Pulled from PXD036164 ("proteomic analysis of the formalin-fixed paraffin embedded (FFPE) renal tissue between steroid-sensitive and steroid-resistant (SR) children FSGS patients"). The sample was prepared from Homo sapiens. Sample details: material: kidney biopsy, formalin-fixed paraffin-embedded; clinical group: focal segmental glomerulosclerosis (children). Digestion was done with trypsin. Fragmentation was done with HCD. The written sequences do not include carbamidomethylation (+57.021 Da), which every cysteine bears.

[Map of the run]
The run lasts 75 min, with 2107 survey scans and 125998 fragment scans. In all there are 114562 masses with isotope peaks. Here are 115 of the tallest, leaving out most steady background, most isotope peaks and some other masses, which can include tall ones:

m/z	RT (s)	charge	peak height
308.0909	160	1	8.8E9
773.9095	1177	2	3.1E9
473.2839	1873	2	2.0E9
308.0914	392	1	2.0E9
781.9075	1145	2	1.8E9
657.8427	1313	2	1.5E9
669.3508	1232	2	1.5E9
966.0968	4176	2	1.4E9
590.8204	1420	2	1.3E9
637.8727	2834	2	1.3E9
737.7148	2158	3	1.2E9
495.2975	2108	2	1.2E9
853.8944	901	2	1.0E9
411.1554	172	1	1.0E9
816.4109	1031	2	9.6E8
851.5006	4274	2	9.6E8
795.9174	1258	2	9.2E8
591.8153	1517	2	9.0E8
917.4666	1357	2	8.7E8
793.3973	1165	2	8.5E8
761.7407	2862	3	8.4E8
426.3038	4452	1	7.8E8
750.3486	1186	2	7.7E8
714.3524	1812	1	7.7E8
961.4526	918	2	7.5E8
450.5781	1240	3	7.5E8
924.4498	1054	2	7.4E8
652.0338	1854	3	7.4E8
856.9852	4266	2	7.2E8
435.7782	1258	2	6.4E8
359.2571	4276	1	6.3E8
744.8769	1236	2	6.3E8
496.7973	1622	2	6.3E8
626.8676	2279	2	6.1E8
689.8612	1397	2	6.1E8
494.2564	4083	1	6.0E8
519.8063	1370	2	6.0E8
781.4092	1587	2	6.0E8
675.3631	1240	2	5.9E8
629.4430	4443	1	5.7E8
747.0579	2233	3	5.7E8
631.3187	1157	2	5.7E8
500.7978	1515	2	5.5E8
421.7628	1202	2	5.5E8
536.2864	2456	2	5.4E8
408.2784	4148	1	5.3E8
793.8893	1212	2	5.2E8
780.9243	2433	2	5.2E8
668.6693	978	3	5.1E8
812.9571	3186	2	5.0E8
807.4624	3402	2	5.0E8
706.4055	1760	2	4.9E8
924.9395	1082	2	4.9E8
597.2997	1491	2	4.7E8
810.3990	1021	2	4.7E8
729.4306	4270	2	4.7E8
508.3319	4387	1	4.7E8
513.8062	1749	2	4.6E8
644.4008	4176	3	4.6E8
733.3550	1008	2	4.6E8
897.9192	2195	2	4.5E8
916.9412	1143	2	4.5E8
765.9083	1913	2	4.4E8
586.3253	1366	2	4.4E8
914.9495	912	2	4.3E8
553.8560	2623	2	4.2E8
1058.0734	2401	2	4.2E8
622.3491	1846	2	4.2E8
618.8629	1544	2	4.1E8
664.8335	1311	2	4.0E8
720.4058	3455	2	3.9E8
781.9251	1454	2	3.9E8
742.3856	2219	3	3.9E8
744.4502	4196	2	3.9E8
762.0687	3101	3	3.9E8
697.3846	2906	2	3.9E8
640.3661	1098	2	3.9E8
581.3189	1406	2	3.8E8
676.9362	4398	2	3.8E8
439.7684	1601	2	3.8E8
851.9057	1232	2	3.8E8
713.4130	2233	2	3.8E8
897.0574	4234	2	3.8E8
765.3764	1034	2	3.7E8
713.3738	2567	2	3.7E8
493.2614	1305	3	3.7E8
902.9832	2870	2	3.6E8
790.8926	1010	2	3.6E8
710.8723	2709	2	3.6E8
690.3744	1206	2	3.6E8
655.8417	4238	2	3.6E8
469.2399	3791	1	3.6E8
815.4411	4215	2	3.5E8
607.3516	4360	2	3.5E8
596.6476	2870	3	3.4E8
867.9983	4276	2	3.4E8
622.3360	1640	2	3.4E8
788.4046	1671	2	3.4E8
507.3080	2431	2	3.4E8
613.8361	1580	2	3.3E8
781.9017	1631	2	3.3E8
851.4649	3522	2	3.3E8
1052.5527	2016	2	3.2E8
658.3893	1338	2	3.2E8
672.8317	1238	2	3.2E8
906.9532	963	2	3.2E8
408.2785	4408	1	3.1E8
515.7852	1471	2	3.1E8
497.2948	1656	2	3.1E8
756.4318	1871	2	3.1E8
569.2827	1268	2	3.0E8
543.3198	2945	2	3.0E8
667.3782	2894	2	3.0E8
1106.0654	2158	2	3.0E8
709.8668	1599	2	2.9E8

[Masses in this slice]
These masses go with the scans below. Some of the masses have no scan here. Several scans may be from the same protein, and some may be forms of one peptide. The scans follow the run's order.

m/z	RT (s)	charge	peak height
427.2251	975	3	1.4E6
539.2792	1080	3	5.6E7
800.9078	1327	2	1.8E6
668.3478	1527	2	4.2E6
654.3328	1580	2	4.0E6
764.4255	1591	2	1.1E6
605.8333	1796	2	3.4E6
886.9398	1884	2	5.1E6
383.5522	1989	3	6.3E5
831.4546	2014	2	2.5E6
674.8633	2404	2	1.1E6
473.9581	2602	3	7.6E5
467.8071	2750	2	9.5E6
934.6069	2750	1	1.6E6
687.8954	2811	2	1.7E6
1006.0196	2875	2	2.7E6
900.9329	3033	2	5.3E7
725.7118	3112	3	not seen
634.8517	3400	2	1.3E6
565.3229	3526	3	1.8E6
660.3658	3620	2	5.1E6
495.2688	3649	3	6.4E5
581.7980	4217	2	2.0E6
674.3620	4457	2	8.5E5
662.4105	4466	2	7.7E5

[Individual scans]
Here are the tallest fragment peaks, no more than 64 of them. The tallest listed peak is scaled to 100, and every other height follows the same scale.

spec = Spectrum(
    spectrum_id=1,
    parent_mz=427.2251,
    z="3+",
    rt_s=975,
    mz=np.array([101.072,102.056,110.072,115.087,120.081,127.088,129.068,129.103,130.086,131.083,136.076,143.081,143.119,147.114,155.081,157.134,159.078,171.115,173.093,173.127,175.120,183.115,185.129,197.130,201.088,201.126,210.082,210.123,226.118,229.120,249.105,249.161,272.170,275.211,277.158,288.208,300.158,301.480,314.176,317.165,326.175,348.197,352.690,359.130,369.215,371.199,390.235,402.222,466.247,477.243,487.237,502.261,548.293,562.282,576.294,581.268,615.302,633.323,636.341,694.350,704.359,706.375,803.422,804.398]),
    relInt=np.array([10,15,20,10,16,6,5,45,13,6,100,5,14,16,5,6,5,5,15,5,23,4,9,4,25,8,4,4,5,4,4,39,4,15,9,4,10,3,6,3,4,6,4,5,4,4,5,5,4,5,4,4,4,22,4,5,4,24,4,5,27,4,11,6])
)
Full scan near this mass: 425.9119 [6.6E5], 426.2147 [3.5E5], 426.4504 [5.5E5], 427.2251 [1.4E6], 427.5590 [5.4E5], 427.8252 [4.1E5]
Assigned peaks:
int(AG-CO) 101.07
imm(E) 102.06
int(AA-CO) 115.09
int(AG) 129.07
y1-H2O 129.10
y1-NH3 130.09
imm(Y) 136.08
int(AA) 143.08
int(VA-CO) 143.12
y1 147.11
int(LA-CO) 157.13
int(VA) 171.12
int(AE-CO) 173.09
int(LA) 185.13
int(AE) 201.09
int(EV-CO) 201.13
int(EV) 229.12
a2 249.16
y2 275.21
b2 277.16
int(AEV) 300.16
int(LAE) 314.18
y6++ 317.17
b3 348.20
y7++ 352.69
y3 390.24
y8++ 402.22
b4 477.24
y10++ 502.26
y5 562.28
b5 576.29
y6-H2O 615.30
y6 633.32
y7 704.36
y8 803.42
Assignment: YLAEVAAGDDKK [99%]

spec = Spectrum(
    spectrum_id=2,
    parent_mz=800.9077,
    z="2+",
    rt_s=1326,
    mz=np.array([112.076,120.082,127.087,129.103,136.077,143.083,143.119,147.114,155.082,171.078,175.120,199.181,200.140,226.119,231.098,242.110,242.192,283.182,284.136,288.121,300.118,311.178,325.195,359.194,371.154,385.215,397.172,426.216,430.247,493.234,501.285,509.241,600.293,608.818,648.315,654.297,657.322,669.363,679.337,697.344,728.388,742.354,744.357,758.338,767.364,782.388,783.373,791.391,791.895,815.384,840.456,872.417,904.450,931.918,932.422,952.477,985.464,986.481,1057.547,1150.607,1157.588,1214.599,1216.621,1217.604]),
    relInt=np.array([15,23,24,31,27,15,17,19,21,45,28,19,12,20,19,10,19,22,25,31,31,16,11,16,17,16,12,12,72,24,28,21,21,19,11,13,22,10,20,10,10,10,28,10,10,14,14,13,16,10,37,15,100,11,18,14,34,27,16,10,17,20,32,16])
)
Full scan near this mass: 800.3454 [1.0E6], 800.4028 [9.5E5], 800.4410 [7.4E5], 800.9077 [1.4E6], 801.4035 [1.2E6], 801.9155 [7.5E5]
Assigned peaks:
y1-H2O 129.10
y1 147.11
b2 231.10
b3 288.12
b8-H2O 679.34
b8 697.34
parent-H2O++ 791.90
y8 904.45
y9-NH3 986.48
y12-CH4SO 1150.61
y11 1157.59
y12 1214.60
Assignment: TEGVGPGVPGEVEM[Oxidation]VK [90%]

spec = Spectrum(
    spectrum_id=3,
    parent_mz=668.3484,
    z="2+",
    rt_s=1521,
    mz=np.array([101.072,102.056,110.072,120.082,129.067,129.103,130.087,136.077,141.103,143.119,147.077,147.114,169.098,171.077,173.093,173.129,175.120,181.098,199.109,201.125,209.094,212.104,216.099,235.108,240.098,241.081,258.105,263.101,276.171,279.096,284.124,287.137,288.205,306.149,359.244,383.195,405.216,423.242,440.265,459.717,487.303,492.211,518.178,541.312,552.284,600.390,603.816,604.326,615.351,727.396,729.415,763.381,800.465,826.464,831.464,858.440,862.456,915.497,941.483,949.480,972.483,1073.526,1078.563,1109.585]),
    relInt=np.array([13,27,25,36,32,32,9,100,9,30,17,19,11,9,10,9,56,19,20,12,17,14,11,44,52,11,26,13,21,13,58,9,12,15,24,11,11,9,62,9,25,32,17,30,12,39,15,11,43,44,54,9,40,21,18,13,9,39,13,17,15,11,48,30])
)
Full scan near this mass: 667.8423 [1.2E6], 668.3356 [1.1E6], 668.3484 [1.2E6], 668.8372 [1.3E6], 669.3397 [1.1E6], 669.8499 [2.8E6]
Assigned peaks:
a1 102.06
y1 175.12
a2 199.11
b2-H2O 209.09
int(PAD) 284.12
b3-H2O 306.15
int(PADV) 383.20
y7-NH3++ 405.22
y4-NH3 423.24
y4 440.27
b5-H2O 492.21
y5 541.31
y11++ 603.82
y6 727.40
y7 826.46
y8 941.48
y10 1109.59
Assignment: EPPADVWTPPAR [90%]

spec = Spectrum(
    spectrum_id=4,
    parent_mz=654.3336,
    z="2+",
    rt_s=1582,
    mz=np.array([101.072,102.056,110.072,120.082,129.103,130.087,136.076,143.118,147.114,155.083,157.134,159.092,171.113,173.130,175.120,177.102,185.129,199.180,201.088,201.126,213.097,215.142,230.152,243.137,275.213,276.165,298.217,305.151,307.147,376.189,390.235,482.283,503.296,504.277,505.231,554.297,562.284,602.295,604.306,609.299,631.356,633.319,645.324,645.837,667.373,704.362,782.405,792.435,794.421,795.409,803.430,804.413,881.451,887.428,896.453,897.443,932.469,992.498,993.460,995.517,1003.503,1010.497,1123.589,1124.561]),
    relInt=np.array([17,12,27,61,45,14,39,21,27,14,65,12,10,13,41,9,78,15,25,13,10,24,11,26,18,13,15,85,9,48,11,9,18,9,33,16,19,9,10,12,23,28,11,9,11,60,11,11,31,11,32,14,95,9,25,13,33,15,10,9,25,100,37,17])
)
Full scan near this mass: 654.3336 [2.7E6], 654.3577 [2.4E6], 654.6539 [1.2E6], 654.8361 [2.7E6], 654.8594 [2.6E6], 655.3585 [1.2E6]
Against scan 1, the neutral mass is about 28.00 Da heavier. Recurring here: that scan's y1, y2, y3, y5, y6, y7 and y8. Moved by the same mass: that scan's b2 to 305.15, b3 to 376.19, b4 to 505.23, b5 to 604.31.
Assigned peaks:
imm(E) 102.06
y1-H2O 129.10
y1-NH3 130.09
imm(Y) 136.08
y1 147.11
y2 275.21
b2 305.15
b3 376.19
y3 390.24
b4 505.23
y5 562.28
b5 604.31
y6 633.32
parent-H2O++ 645.32
y7 704.36
y8 803.43
y9 932.47
y10 1003.50
Assignment: [Formyl]-YLAEVAAGDDKK [85%]

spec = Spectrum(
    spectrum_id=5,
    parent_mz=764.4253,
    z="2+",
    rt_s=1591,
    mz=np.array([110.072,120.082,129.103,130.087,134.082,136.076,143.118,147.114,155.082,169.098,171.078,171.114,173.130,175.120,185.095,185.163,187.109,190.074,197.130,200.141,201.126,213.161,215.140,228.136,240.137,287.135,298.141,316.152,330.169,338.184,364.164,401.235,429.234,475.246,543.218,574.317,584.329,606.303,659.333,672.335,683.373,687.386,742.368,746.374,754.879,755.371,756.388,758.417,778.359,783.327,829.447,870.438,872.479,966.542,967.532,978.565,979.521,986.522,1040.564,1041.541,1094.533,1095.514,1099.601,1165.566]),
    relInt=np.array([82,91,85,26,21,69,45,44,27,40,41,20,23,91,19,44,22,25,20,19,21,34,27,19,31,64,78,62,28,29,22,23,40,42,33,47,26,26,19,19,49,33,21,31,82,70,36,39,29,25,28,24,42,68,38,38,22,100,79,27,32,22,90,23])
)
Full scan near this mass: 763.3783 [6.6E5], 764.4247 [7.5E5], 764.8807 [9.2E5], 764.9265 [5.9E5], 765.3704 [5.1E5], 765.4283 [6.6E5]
Assigned peaks:
imm(H) 110.07
imm(Y) 136.08
b2-H2O 169.10
y1 175.12
b2 187.11
b3-H2O 298.14
b3 316.15
int(SEI) 330.17
y2 338.18
b4 429.23
y3 475.25
y4 574.32
y5 687.39
y6 758.42
y7 872.48
y8 986.52
y9 1099.60
Assignment: VSEIINNAIVHYR [99%]

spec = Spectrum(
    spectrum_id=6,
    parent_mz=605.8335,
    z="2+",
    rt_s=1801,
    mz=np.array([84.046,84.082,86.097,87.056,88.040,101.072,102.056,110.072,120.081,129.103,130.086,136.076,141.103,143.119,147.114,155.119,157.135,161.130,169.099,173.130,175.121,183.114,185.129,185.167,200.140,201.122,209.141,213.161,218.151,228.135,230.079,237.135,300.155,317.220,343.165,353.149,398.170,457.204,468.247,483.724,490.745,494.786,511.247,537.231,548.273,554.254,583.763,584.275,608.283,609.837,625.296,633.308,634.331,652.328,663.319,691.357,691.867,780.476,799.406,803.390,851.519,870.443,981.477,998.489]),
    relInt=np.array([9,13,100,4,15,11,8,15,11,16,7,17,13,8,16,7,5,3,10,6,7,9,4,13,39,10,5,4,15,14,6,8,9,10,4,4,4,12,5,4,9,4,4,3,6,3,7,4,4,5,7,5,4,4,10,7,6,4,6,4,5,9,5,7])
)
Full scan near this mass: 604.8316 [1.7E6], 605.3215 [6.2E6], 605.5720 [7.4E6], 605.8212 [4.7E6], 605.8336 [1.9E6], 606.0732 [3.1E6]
Assigned peaks: nothing assigned
Assignment: none found

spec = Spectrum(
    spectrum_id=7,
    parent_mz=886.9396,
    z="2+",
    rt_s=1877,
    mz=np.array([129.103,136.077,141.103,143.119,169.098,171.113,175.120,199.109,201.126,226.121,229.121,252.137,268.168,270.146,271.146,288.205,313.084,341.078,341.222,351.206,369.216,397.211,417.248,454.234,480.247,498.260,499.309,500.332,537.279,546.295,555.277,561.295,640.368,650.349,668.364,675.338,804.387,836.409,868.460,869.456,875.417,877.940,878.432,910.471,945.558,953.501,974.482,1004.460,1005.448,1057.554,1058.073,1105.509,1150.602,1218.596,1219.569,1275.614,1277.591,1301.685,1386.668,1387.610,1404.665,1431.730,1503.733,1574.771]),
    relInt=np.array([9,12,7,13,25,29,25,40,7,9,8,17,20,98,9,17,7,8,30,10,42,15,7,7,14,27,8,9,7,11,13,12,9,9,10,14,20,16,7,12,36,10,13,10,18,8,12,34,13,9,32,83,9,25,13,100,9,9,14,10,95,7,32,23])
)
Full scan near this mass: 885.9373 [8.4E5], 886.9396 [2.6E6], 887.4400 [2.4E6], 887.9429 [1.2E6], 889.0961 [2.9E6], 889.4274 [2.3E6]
Assigned peaks:
int(PA-CO) 141.10
int(PA) 169.10
a2 171.11
y1 175.12
b2 199.11
int(VE-CO) 201.13
int(VE) 229.12
b3-H2O 252.14
int(PAV) 268.17
b3 270.15
y2 288.21
a4 341.22
b4-H2O 351.21
b4 369.22
int(PAVE) 397.21
y3 417.25
int(PAVEG) 454.23
b5-H2O 480.25
b5 498.26
b6-H2O 537.28
y4 546.30
b6 555.28
a7 640.37
b7-H2O 650.35
b7 668.36
y5 675.34
y6 804.39
y15++ 836.41
y7 875.42
parent-H2O++ 877.94
parent-NH3++ 878.43
y8 1004.46
y9 1105.51
y10 1218.60
y11 1275.61
y12-H2O 1386.67
y12-NH3 1387.61
y12 1404.67
y13 1503.73
y14 1574.77
Assignment: TPAVEGLTEAEEEELR [99%]

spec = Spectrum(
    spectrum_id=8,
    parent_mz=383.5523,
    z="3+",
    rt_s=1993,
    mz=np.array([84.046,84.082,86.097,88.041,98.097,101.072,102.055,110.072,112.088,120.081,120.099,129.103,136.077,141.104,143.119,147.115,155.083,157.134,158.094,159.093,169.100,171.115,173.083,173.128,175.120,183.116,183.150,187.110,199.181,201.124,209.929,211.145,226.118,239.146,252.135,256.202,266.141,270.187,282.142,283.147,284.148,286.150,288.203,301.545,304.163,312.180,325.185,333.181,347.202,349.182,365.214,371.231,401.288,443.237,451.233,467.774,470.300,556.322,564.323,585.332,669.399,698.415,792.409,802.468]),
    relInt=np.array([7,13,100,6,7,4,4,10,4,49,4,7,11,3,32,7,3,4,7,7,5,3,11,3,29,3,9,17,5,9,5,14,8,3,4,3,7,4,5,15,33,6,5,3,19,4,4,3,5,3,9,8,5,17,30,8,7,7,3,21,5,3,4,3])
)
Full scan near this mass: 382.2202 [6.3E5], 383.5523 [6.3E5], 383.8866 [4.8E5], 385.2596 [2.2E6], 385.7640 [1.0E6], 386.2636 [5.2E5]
Assigned peaks:
imm(E-H2O) 84.05
imm(L/I) 86.10
a1 88.04
imm(E) 102.06
imm(R-NH3) 112.09
imm(F) 120.08
y1-NH3 158.09
y1 175.12
a2 187.11
y3++ 226.12
int(K[Methyl]I) 256.20
y2-H2O 286.15
y2 304.16
int(K[Methyl]ID) 371.23
y3 451.23
y7++ 467.77
b4 470.30
y4 564.32
b5 585.33
b6 698.42
Assignment: DVK[Methyl]IDLFER [80%]

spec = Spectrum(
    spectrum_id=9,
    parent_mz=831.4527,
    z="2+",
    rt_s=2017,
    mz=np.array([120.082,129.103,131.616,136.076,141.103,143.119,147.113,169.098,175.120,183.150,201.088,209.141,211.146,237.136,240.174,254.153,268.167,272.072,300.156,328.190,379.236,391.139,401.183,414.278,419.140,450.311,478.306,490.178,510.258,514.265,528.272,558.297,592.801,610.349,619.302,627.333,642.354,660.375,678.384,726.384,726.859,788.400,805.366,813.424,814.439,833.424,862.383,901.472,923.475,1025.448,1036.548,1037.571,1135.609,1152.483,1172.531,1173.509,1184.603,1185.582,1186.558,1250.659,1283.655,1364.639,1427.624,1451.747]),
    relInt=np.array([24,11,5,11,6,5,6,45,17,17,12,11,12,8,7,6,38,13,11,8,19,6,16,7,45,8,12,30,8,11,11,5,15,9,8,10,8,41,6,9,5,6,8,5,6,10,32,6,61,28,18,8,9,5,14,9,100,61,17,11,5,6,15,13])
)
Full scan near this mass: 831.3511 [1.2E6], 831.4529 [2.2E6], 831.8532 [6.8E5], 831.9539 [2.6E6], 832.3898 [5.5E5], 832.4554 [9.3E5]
Assigned peaks:
y1 175.12
a2 183.15
b2 211.15
int(VPG) 254.15
int(PAV) 268.17
int(GEL) 300.16
b4 379.24
a5 450.31
b5 478.31
y5 558.30
y11++ 592.80
y14++ 726.38
y7 788.40
y8 901.47
y11 1184.60
y12 1283.66
y14 1451.75
Assignment: PLPAVPGELTEATPNR [80%]

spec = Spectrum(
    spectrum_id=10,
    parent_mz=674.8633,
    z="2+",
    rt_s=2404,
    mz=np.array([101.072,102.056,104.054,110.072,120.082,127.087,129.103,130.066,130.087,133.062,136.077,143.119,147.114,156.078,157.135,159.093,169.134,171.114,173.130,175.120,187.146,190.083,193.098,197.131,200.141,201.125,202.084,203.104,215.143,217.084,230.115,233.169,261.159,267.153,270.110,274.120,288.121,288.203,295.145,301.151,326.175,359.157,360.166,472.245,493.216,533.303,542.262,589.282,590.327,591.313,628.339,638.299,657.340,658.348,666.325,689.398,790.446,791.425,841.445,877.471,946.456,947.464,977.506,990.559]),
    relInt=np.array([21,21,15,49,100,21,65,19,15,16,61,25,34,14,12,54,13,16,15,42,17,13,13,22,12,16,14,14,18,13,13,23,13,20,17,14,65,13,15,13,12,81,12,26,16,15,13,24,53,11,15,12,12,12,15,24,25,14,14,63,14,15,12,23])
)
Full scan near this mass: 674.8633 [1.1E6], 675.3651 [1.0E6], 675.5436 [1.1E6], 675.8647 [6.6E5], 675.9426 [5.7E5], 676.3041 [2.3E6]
Assigned peaks:
a1 102.06
y1 175.12
b2 217.08
int(SAA) 230.12
b3-H2O 270.11
b3 288.12
b4 359.16
b5 472.25
y5 533.30
y6 590.33
y7 689.40
y8 790.45
y9 877.47
y10 990.56
Assignment: [Formyl]-TSAALSTVGSAISR [85%]

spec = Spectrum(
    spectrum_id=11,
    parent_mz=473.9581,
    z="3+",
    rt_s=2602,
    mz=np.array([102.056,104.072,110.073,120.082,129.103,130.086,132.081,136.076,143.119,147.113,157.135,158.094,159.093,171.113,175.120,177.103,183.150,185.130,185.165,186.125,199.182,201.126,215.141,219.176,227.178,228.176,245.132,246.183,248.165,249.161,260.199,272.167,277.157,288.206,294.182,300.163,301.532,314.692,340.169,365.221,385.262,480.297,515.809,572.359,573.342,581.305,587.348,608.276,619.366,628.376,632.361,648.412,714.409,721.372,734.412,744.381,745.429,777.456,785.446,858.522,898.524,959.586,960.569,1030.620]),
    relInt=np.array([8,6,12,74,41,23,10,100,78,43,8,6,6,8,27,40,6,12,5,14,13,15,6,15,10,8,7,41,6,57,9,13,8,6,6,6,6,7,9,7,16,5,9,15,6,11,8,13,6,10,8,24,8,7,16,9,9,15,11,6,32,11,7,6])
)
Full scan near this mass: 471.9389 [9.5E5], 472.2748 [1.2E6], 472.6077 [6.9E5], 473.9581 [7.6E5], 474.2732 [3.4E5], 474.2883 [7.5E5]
Assigned peaks:
imm(E) 102.06
y1-H2O 129.10
y1-NH3 130.09
imm(Y) 136.08
y1 147.11
y2 246.18
a2 249.16
b2 277.16
y8++ 480.30
y9++ 515.81
y10++ 572.36
b11-H2O++ 628.38
y5 632.36
y7 858.52
y8 959.59
y9 1030.62
Assignment: YILATLLK[Methyl]EDVK [55%]; alternatively YILATLLKE[Methyl]DVK [20%]; alternatively YILATLLKED[Methyl]VK [15%]

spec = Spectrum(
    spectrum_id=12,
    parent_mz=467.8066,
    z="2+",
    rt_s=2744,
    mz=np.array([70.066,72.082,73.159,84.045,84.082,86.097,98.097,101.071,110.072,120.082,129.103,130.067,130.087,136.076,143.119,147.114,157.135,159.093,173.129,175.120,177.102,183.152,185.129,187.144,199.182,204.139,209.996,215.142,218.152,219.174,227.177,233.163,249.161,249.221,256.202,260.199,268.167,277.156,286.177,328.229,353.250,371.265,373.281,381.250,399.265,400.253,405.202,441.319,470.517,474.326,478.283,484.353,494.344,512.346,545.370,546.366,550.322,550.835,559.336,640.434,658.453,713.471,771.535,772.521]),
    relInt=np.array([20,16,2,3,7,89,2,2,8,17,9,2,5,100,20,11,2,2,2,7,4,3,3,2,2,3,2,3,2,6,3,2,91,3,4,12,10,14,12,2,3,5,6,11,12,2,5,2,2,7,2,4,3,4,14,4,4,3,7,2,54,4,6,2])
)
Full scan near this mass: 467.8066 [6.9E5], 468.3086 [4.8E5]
Assigned peaks:
imm(K-NH3) 84.08
imm(L/I) 86.10
y1-H2O 129.10
y1-NH3 130.09
imm(Y) 136.08
y1 147.11
int(LA-CO) 157.14
int(LA) 185.13
int(TL-CO) 187.14
int(IL-CO) 199.18
int(TL) 215.14
int(IL) 227.18
a2 249.16
y2 260.20
int(LAT-H2O) 268.17
b2 277.16
int(LAT) 286.18
y3 373.28
int(ILAT) 399.27
y4 474.33
y5 545.37
y6-H2O 640.43
y6 658.45
y7 771.54
Assignment: YILATLLK [99%]

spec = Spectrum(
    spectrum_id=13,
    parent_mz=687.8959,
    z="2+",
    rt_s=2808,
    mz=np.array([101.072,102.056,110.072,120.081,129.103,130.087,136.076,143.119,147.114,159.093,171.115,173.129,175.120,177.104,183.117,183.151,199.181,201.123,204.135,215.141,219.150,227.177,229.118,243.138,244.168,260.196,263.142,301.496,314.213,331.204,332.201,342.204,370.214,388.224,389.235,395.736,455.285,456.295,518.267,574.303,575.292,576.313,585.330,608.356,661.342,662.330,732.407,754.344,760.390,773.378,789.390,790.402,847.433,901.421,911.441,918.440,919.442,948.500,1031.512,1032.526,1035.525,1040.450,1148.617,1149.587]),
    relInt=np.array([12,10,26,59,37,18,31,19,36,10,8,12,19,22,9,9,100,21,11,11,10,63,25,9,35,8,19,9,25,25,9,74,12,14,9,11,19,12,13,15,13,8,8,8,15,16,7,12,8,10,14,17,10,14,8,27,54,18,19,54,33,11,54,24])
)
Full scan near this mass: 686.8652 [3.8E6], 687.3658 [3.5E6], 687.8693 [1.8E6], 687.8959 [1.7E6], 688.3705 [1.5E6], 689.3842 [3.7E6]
Assigned peaks:
imm(E) 102.06
y1-H2O 129.10
y1-NH3 130.09
y1 147.11
a2 199.18
b2 227.18
y2 260.20
y3 389.24
y9++ 518.27
y6 732.41
y7 847.43
y8 948.50
y9 1035.53
y10 1148.62
Assignment: LILSTDTLEELK [99%]

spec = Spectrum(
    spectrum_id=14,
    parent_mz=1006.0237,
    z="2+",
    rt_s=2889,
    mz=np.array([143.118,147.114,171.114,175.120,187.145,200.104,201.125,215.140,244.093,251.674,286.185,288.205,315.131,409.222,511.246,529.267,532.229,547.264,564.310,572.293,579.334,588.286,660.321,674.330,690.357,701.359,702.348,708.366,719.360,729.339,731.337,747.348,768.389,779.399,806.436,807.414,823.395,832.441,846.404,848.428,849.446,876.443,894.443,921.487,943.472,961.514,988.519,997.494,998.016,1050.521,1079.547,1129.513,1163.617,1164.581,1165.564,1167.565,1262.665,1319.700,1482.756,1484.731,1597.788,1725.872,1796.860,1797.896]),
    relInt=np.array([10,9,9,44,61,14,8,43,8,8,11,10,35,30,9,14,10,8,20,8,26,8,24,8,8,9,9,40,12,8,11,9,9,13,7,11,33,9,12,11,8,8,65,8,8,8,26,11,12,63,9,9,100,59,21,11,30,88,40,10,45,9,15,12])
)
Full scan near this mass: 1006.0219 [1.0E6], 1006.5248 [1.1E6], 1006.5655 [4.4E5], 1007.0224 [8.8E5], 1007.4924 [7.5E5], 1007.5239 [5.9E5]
Assigned peaks:
int(GI-CO) 143.12
int(GI) 171.11
y1 175.12
a2 187.15
int(AQ) 200.10
int(IS) 201.13
b2 215.14
int(QD) 244.09
int(AQD) 315.13
y3 409.22
b5-H2O 511.25
b5 529.27
y5 579.33
b6-H2O 674.33
y6-H2O 690.36
y6 708.37
b7-H2O 731.34
y7 823.40
b8 848.43
y8-H2O 876.44
y8 894.44
b9-H2O 943.47
b9 961.51
parent-NH3++ 997.49
y9 1050.52
y10 1163.62
y11 1262.67
y12 1319.70
y13 1482.76
y14 1597.79
y15 1725.87
y16 1796.86
Assignment: TIAQDYGVLK[Formyl]ADEGISFR [90%]

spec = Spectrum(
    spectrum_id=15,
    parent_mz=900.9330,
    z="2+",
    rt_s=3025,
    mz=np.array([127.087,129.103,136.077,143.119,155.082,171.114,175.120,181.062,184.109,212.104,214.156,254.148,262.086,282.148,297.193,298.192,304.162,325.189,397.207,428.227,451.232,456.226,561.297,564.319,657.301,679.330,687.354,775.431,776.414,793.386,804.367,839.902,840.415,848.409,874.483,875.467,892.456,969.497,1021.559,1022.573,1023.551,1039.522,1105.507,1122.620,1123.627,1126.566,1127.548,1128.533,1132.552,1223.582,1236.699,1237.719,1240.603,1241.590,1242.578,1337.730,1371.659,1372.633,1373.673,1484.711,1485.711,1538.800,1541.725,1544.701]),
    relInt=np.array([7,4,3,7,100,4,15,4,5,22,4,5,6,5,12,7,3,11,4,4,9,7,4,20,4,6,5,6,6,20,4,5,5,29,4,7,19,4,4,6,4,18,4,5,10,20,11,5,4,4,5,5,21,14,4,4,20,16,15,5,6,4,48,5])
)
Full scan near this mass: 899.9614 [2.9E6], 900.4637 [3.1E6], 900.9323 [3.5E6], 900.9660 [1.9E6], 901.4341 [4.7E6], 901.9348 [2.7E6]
Assigned peaks:
y1 175.12
b4 397.21
y6 804.37
y9 1105.51
y13-H2O 1485.71
Assignment: [Formyl]-TPAVEGLTEAEEEELR [25%]; alternatively PGPCSSAAAAGPCRRER selected as M+1 [10%]

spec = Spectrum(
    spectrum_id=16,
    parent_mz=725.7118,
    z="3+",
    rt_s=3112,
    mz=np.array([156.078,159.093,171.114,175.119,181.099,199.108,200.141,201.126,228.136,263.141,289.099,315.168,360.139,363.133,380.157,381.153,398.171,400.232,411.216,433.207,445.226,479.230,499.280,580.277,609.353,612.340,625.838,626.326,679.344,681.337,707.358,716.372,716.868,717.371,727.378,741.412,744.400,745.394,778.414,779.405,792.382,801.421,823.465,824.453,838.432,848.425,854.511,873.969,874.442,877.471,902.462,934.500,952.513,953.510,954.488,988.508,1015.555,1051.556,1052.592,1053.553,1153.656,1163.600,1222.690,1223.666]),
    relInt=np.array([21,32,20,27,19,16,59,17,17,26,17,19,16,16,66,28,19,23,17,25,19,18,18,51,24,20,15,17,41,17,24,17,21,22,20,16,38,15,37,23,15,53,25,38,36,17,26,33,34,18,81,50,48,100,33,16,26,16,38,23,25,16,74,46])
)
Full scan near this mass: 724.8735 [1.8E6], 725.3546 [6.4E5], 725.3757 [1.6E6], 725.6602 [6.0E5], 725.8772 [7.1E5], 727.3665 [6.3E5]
Assigned peaks:
y1 175.12
b3 289.10
y5-H2O++ 315.17
b4 360.14
y9-H2O++ 499.28
y6-NH3 727.38
y6 744.40
y7 801.42
y8 902.46
y9 1015.56
Assignment: GCAAILDTGTSLITGPTEEIR [90%]

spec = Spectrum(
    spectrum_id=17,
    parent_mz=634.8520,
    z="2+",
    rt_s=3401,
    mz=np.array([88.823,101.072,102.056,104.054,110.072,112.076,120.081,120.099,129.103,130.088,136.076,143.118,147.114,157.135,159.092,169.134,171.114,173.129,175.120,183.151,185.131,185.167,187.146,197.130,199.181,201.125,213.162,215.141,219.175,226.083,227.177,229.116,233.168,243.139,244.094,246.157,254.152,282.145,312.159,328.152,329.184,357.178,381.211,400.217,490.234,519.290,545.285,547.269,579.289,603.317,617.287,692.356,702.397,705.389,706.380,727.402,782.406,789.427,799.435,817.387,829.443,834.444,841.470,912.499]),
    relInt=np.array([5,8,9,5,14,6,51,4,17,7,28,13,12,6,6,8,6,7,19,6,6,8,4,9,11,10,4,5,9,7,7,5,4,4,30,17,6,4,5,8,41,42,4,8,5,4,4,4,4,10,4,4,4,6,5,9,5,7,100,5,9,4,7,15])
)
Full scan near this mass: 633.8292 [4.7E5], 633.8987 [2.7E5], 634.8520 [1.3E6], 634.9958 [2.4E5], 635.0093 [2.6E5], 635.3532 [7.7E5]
Assigned peaks:
a1 102.06
int(PV-CO) 169.13
y1 175.12
int(VI-CO) 185.17
int(PV) 197.13
int(II-CO) 199.18
int(VI) 213.16
b2-H2O 226.08
int(II) 227.18
b2 244.09
y2 246.16
a3 329.18
b3 357.18
y7++ 400.22
y4 490.23
y5 603.32
y7-NH3 782.41
y7 799.44
Assignment: [Formyl]-TNIIPVIEDAR [70%]; alternatively [Formyl]-TNIIPVLEDAR [20%]

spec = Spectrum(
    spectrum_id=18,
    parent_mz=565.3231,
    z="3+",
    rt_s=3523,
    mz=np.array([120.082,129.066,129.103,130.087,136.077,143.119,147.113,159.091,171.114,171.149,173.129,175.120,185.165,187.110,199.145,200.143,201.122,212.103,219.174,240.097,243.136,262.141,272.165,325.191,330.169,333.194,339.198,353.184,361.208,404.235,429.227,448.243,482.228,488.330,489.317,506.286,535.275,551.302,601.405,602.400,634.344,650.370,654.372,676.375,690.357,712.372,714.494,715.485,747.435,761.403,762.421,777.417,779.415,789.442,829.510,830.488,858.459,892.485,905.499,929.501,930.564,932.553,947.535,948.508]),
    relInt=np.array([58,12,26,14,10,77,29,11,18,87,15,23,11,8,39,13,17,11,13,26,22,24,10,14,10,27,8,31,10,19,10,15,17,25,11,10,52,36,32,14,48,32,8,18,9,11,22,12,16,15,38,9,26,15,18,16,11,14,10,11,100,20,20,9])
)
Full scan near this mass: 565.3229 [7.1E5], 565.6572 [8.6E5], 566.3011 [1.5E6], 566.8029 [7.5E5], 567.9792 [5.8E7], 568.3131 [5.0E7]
Assigned peaks:
imm(F) 120.08
y1-H2O 129.10
y1-NH3 130.09
a2 143.12
y1 147.11
b2 171.11
y2 262.14
b3 272.17
b6-NH3++ 330.17
y3 361.21
y4 448.24
y5 535.28
y6 634.34
y12++ 654.37
b6 676.38
y7 747.44
y14++ 762.42
b7 789.44
b8-H2O 858.46
y9 905.50
b9-H2O 929.50
b9 947.54
Assignment: AVTDK[Methyl]FLSAIVSSVDK [70%]; alternatively AVTD[Methyl]KFLSAIVSSVDK [20%]

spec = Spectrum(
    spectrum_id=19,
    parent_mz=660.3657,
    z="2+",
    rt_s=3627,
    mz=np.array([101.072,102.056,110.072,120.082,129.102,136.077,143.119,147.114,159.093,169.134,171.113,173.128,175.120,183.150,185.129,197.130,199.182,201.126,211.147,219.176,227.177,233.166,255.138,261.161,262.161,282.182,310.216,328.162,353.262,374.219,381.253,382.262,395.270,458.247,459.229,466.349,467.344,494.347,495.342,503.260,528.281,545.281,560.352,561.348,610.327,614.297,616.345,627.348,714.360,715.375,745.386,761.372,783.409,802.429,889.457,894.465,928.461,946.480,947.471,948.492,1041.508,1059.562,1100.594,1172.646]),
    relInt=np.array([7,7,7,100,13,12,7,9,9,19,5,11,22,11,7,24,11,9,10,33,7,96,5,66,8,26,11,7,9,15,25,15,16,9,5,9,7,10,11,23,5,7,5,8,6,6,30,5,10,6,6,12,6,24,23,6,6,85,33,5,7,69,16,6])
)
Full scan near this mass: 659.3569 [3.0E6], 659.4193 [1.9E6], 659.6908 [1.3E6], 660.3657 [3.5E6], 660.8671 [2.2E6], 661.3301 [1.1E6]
Assigned peaks:
imm(Q) 101.07
imm(E) 102.06
imm(F) 120.08
int(LG-CO) 143.12
imm(W) 159.09
int(LG) 171.11
y1 175.12
int(LL-CO) 199.18
int(LL) 227.18
a2 233.17
b2 261.16
y3 374.22
y4 503.26
y5 616.35
y6 802.43
y7 889.46
y8-H2O 928.46
y8 946.48
y9 1059.56
y10 1172.65
Assignment: FLLGSWLEQAR [99%]

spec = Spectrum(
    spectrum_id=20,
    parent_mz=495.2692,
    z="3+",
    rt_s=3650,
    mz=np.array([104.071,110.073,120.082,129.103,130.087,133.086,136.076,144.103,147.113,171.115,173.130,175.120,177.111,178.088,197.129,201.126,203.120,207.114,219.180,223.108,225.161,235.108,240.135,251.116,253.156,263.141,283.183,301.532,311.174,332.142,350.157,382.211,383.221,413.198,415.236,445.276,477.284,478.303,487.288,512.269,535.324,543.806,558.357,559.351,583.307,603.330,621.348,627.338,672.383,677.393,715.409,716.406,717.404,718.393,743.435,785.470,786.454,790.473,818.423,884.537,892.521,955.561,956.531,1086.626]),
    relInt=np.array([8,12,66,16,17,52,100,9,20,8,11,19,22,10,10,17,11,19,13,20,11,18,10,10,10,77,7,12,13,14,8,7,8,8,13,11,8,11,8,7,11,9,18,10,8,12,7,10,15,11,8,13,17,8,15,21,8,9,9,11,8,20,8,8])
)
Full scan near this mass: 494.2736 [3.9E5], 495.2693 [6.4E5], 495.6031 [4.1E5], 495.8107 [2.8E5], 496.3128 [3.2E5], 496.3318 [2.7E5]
Assigned peaks:
imm(H) 110.07
imm(F) 120.08
y1-H2O 129.10
y1-NH3 130.09
imm(Y) 136.08
y1 147.11
a2 223.11
int(FMA) 350.16
int(MAVI) 415.24
y5 535.32
y10++ 543.81
y6 672.38
y7 785.47
y8 884.54
y9 955.56
y10 1086.63
Assignment: YSFMAVIHFAGLK [99%]

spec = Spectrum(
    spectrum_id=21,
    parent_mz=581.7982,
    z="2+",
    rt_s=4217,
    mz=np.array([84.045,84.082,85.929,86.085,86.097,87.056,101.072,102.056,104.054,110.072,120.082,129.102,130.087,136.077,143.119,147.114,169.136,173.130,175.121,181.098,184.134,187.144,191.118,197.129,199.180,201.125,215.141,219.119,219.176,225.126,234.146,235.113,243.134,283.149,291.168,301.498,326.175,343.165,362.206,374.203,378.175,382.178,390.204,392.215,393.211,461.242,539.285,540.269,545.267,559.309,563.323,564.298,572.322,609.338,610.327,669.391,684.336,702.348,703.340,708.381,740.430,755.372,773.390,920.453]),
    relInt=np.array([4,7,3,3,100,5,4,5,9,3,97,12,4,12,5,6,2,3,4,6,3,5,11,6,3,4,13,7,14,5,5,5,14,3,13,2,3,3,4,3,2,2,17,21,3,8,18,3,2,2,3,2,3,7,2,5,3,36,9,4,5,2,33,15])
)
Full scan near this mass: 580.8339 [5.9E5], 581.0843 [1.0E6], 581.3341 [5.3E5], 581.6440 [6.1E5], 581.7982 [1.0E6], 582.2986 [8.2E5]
Assigned peaks:
imm(K-NH3) 84.08
imm(L/I) 86.10
a1 102.06
imm(F) 120.08
y1-H2O 129.10
y1-NH3 130.09
imm(Y) 136.08
y1 147.11
a2 215.14
b2-H2O 225.13
y2 234.15
b2 243.13
y3 291.17
y6-NH3++ 343.17
a3 362.21
y4-H2O 374.20
int(FAY) 382.18
b3 390.20
y4 392.22
b4 461.24
y5 539.29
y6-H2O 684.34
y6 702.35
y7-H2O 755.37
y7 773.39
y8 920.45
Assignment: [Formyl]-TIFAYFTGSK [85%]

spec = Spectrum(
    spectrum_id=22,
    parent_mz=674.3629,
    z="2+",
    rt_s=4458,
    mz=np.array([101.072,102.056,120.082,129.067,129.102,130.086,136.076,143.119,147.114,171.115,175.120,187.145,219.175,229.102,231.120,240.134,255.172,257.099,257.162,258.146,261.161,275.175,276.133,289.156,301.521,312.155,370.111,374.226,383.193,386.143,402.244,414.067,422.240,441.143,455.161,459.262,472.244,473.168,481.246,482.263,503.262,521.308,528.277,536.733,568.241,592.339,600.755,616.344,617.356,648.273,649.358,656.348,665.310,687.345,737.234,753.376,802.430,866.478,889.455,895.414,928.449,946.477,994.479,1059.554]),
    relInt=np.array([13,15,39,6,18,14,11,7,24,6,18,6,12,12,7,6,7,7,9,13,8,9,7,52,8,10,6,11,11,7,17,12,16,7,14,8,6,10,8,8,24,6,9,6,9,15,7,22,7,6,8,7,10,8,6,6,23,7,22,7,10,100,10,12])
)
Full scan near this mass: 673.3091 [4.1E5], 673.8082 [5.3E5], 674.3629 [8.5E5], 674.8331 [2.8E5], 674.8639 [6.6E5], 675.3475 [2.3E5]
Relative to scan 19, the neutral mass is about 27.99 Da heavier. Shared peaks include scan 19's y1, y4, y5, y6, y7, y8 and y9. Moved by the same mass: scan 19's b2 to 289.16.
Assigned peaks:
imm(Q) 101.07
imm(E) 102.06
imm(F) 120.08
int(LG-CO) 143.12
int(LG) 171.12
y1 175.12
int(LGS-H2O) 240.13
int(LGS) 258.15
a2 261.16
b2 289.16
b3 402.24
b4 459.26
y4 503.26
y5 616.34
y6 802.43
y7 889.46
y8 946.48
y9 1059.55
Assignment: [Formyl]-FLLGSWLEQAR [85%]

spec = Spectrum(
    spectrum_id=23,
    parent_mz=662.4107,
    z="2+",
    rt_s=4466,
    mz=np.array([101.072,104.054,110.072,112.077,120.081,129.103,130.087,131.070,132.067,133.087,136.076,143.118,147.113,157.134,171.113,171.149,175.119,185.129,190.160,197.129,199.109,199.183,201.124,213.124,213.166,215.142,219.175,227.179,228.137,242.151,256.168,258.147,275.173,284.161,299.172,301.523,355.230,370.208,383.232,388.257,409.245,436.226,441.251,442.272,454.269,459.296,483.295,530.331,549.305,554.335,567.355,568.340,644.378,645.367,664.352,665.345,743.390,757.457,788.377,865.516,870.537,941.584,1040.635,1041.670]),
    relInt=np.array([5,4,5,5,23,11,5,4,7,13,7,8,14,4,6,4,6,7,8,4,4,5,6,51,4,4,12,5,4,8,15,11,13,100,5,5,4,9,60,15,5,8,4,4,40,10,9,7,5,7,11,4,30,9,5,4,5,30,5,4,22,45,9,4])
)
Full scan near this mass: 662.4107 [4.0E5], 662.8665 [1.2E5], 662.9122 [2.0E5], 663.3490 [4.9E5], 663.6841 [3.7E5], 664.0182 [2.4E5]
Assigned peaks:
imm(Q) 101.07
y1-H2O 129.10
y1-NH3 130.09
int(AV-CO) 143.12
y1 147.11
int(AV) 171.11
a2 185.13
b2 213.12
int(IN) 228.14
int(IQ) 242.15
a3 256.17
y2-NH3 258.15
y2 275.17
b3 284.16
int(INA) 299.17
int(INAA) 370.21
b4 383.23
y3 388.26
y4-NH3 442.27
b5 454.27
y4 459.30
y5 530.33
b6 567.36
y6 644.38
y7 757.46
b9 865.52
y8 870.54
y9 941.58
y10 1040.64
Assignment: [Formyl]-LAAVALINAAIQK [90%]

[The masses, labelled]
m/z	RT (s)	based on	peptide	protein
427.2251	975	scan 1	YLAEVAAGDDKK	YWHAZ
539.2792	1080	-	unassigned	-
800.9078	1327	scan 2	TEGVGPGVPGEVEM[Oxidation]VK	MAPK3
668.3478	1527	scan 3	EPPADVWTPPAR	TRIM25
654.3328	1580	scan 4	[Formyl]-YLAEVAAGDDKK	YWHAZ
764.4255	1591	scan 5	VSEIINNAIVHYR	TSPAN33
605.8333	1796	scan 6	unassigned	-
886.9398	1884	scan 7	TPAVEGLTEAEEEELR	TPD52L2
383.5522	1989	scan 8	DVK[Methyl]IDLFER (uncertain)	PCYOX1, if the peptide is right
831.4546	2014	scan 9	PLPAVPGELTEATPNR (uncertain)	NAGLU, if the peptide is right
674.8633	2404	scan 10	[Formyl]-TSAALSTVGSAISR	TPD52L2
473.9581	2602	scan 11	YILATLLK[Methyl]EDVK (site uncertain)	DARS2
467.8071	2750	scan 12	YILATLLK	DARS2
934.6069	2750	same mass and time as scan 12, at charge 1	YILATLLK	DARS2
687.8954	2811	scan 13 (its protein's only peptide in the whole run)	LILSTDTLEELK	UQCC2 (rests on one peptide)
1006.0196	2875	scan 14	TIAQDYGVLK[Formyl]ADEGISFR	PRDX1
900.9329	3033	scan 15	[Formyl]-TPAVEGLTEAEEEELR (only a guess)	TPD52L2, if the peptide is right
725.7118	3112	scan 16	GCAAILDTGTSLITGPTEEIR	NAPSA
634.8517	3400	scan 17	[Formyl]-TNIIPVIEDAR (I or L uncertain)	FBL (or a close relative)
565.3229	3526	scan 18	AVTDK[Methyl]FLSAIVSSVDK (site uncertain)	IQGAP1
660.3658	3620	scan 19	FLLGSWLEQAR	NAGLU
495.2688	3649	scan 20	YSFMAVIHFAGLK	GALE
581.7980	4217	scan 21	[Formyl]-TIFAYFTGSK	TXNDC17
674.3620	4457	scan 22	[Formyl]-FLLGSWLEQAR	NAGLU
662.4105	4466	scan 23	[Formyl]-LAAVALINAAIQK	IQGAP1

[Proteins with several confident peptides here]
- Scans 7 and 10: 2 peptides of Tumor protein D54 (TPD52L2, O43399). These scans cover residues 35-50 and 140-153 of its 206 residues. Scan 15 may belong here too.
- Scans 11 and 12: 2 peptides of Aspartate--tRNA ligase, mitochondrial (DARS2, Q6PI48). These scans cover residues 551-562 of its 645 residues.
- Scans 18 and 23: 2 peptides of Ras GTPase-activating-like protein IQGAP1 (IQGAP1, P46940). These scans cover residues 389-401 and 1140-1155 of its 1657 residues.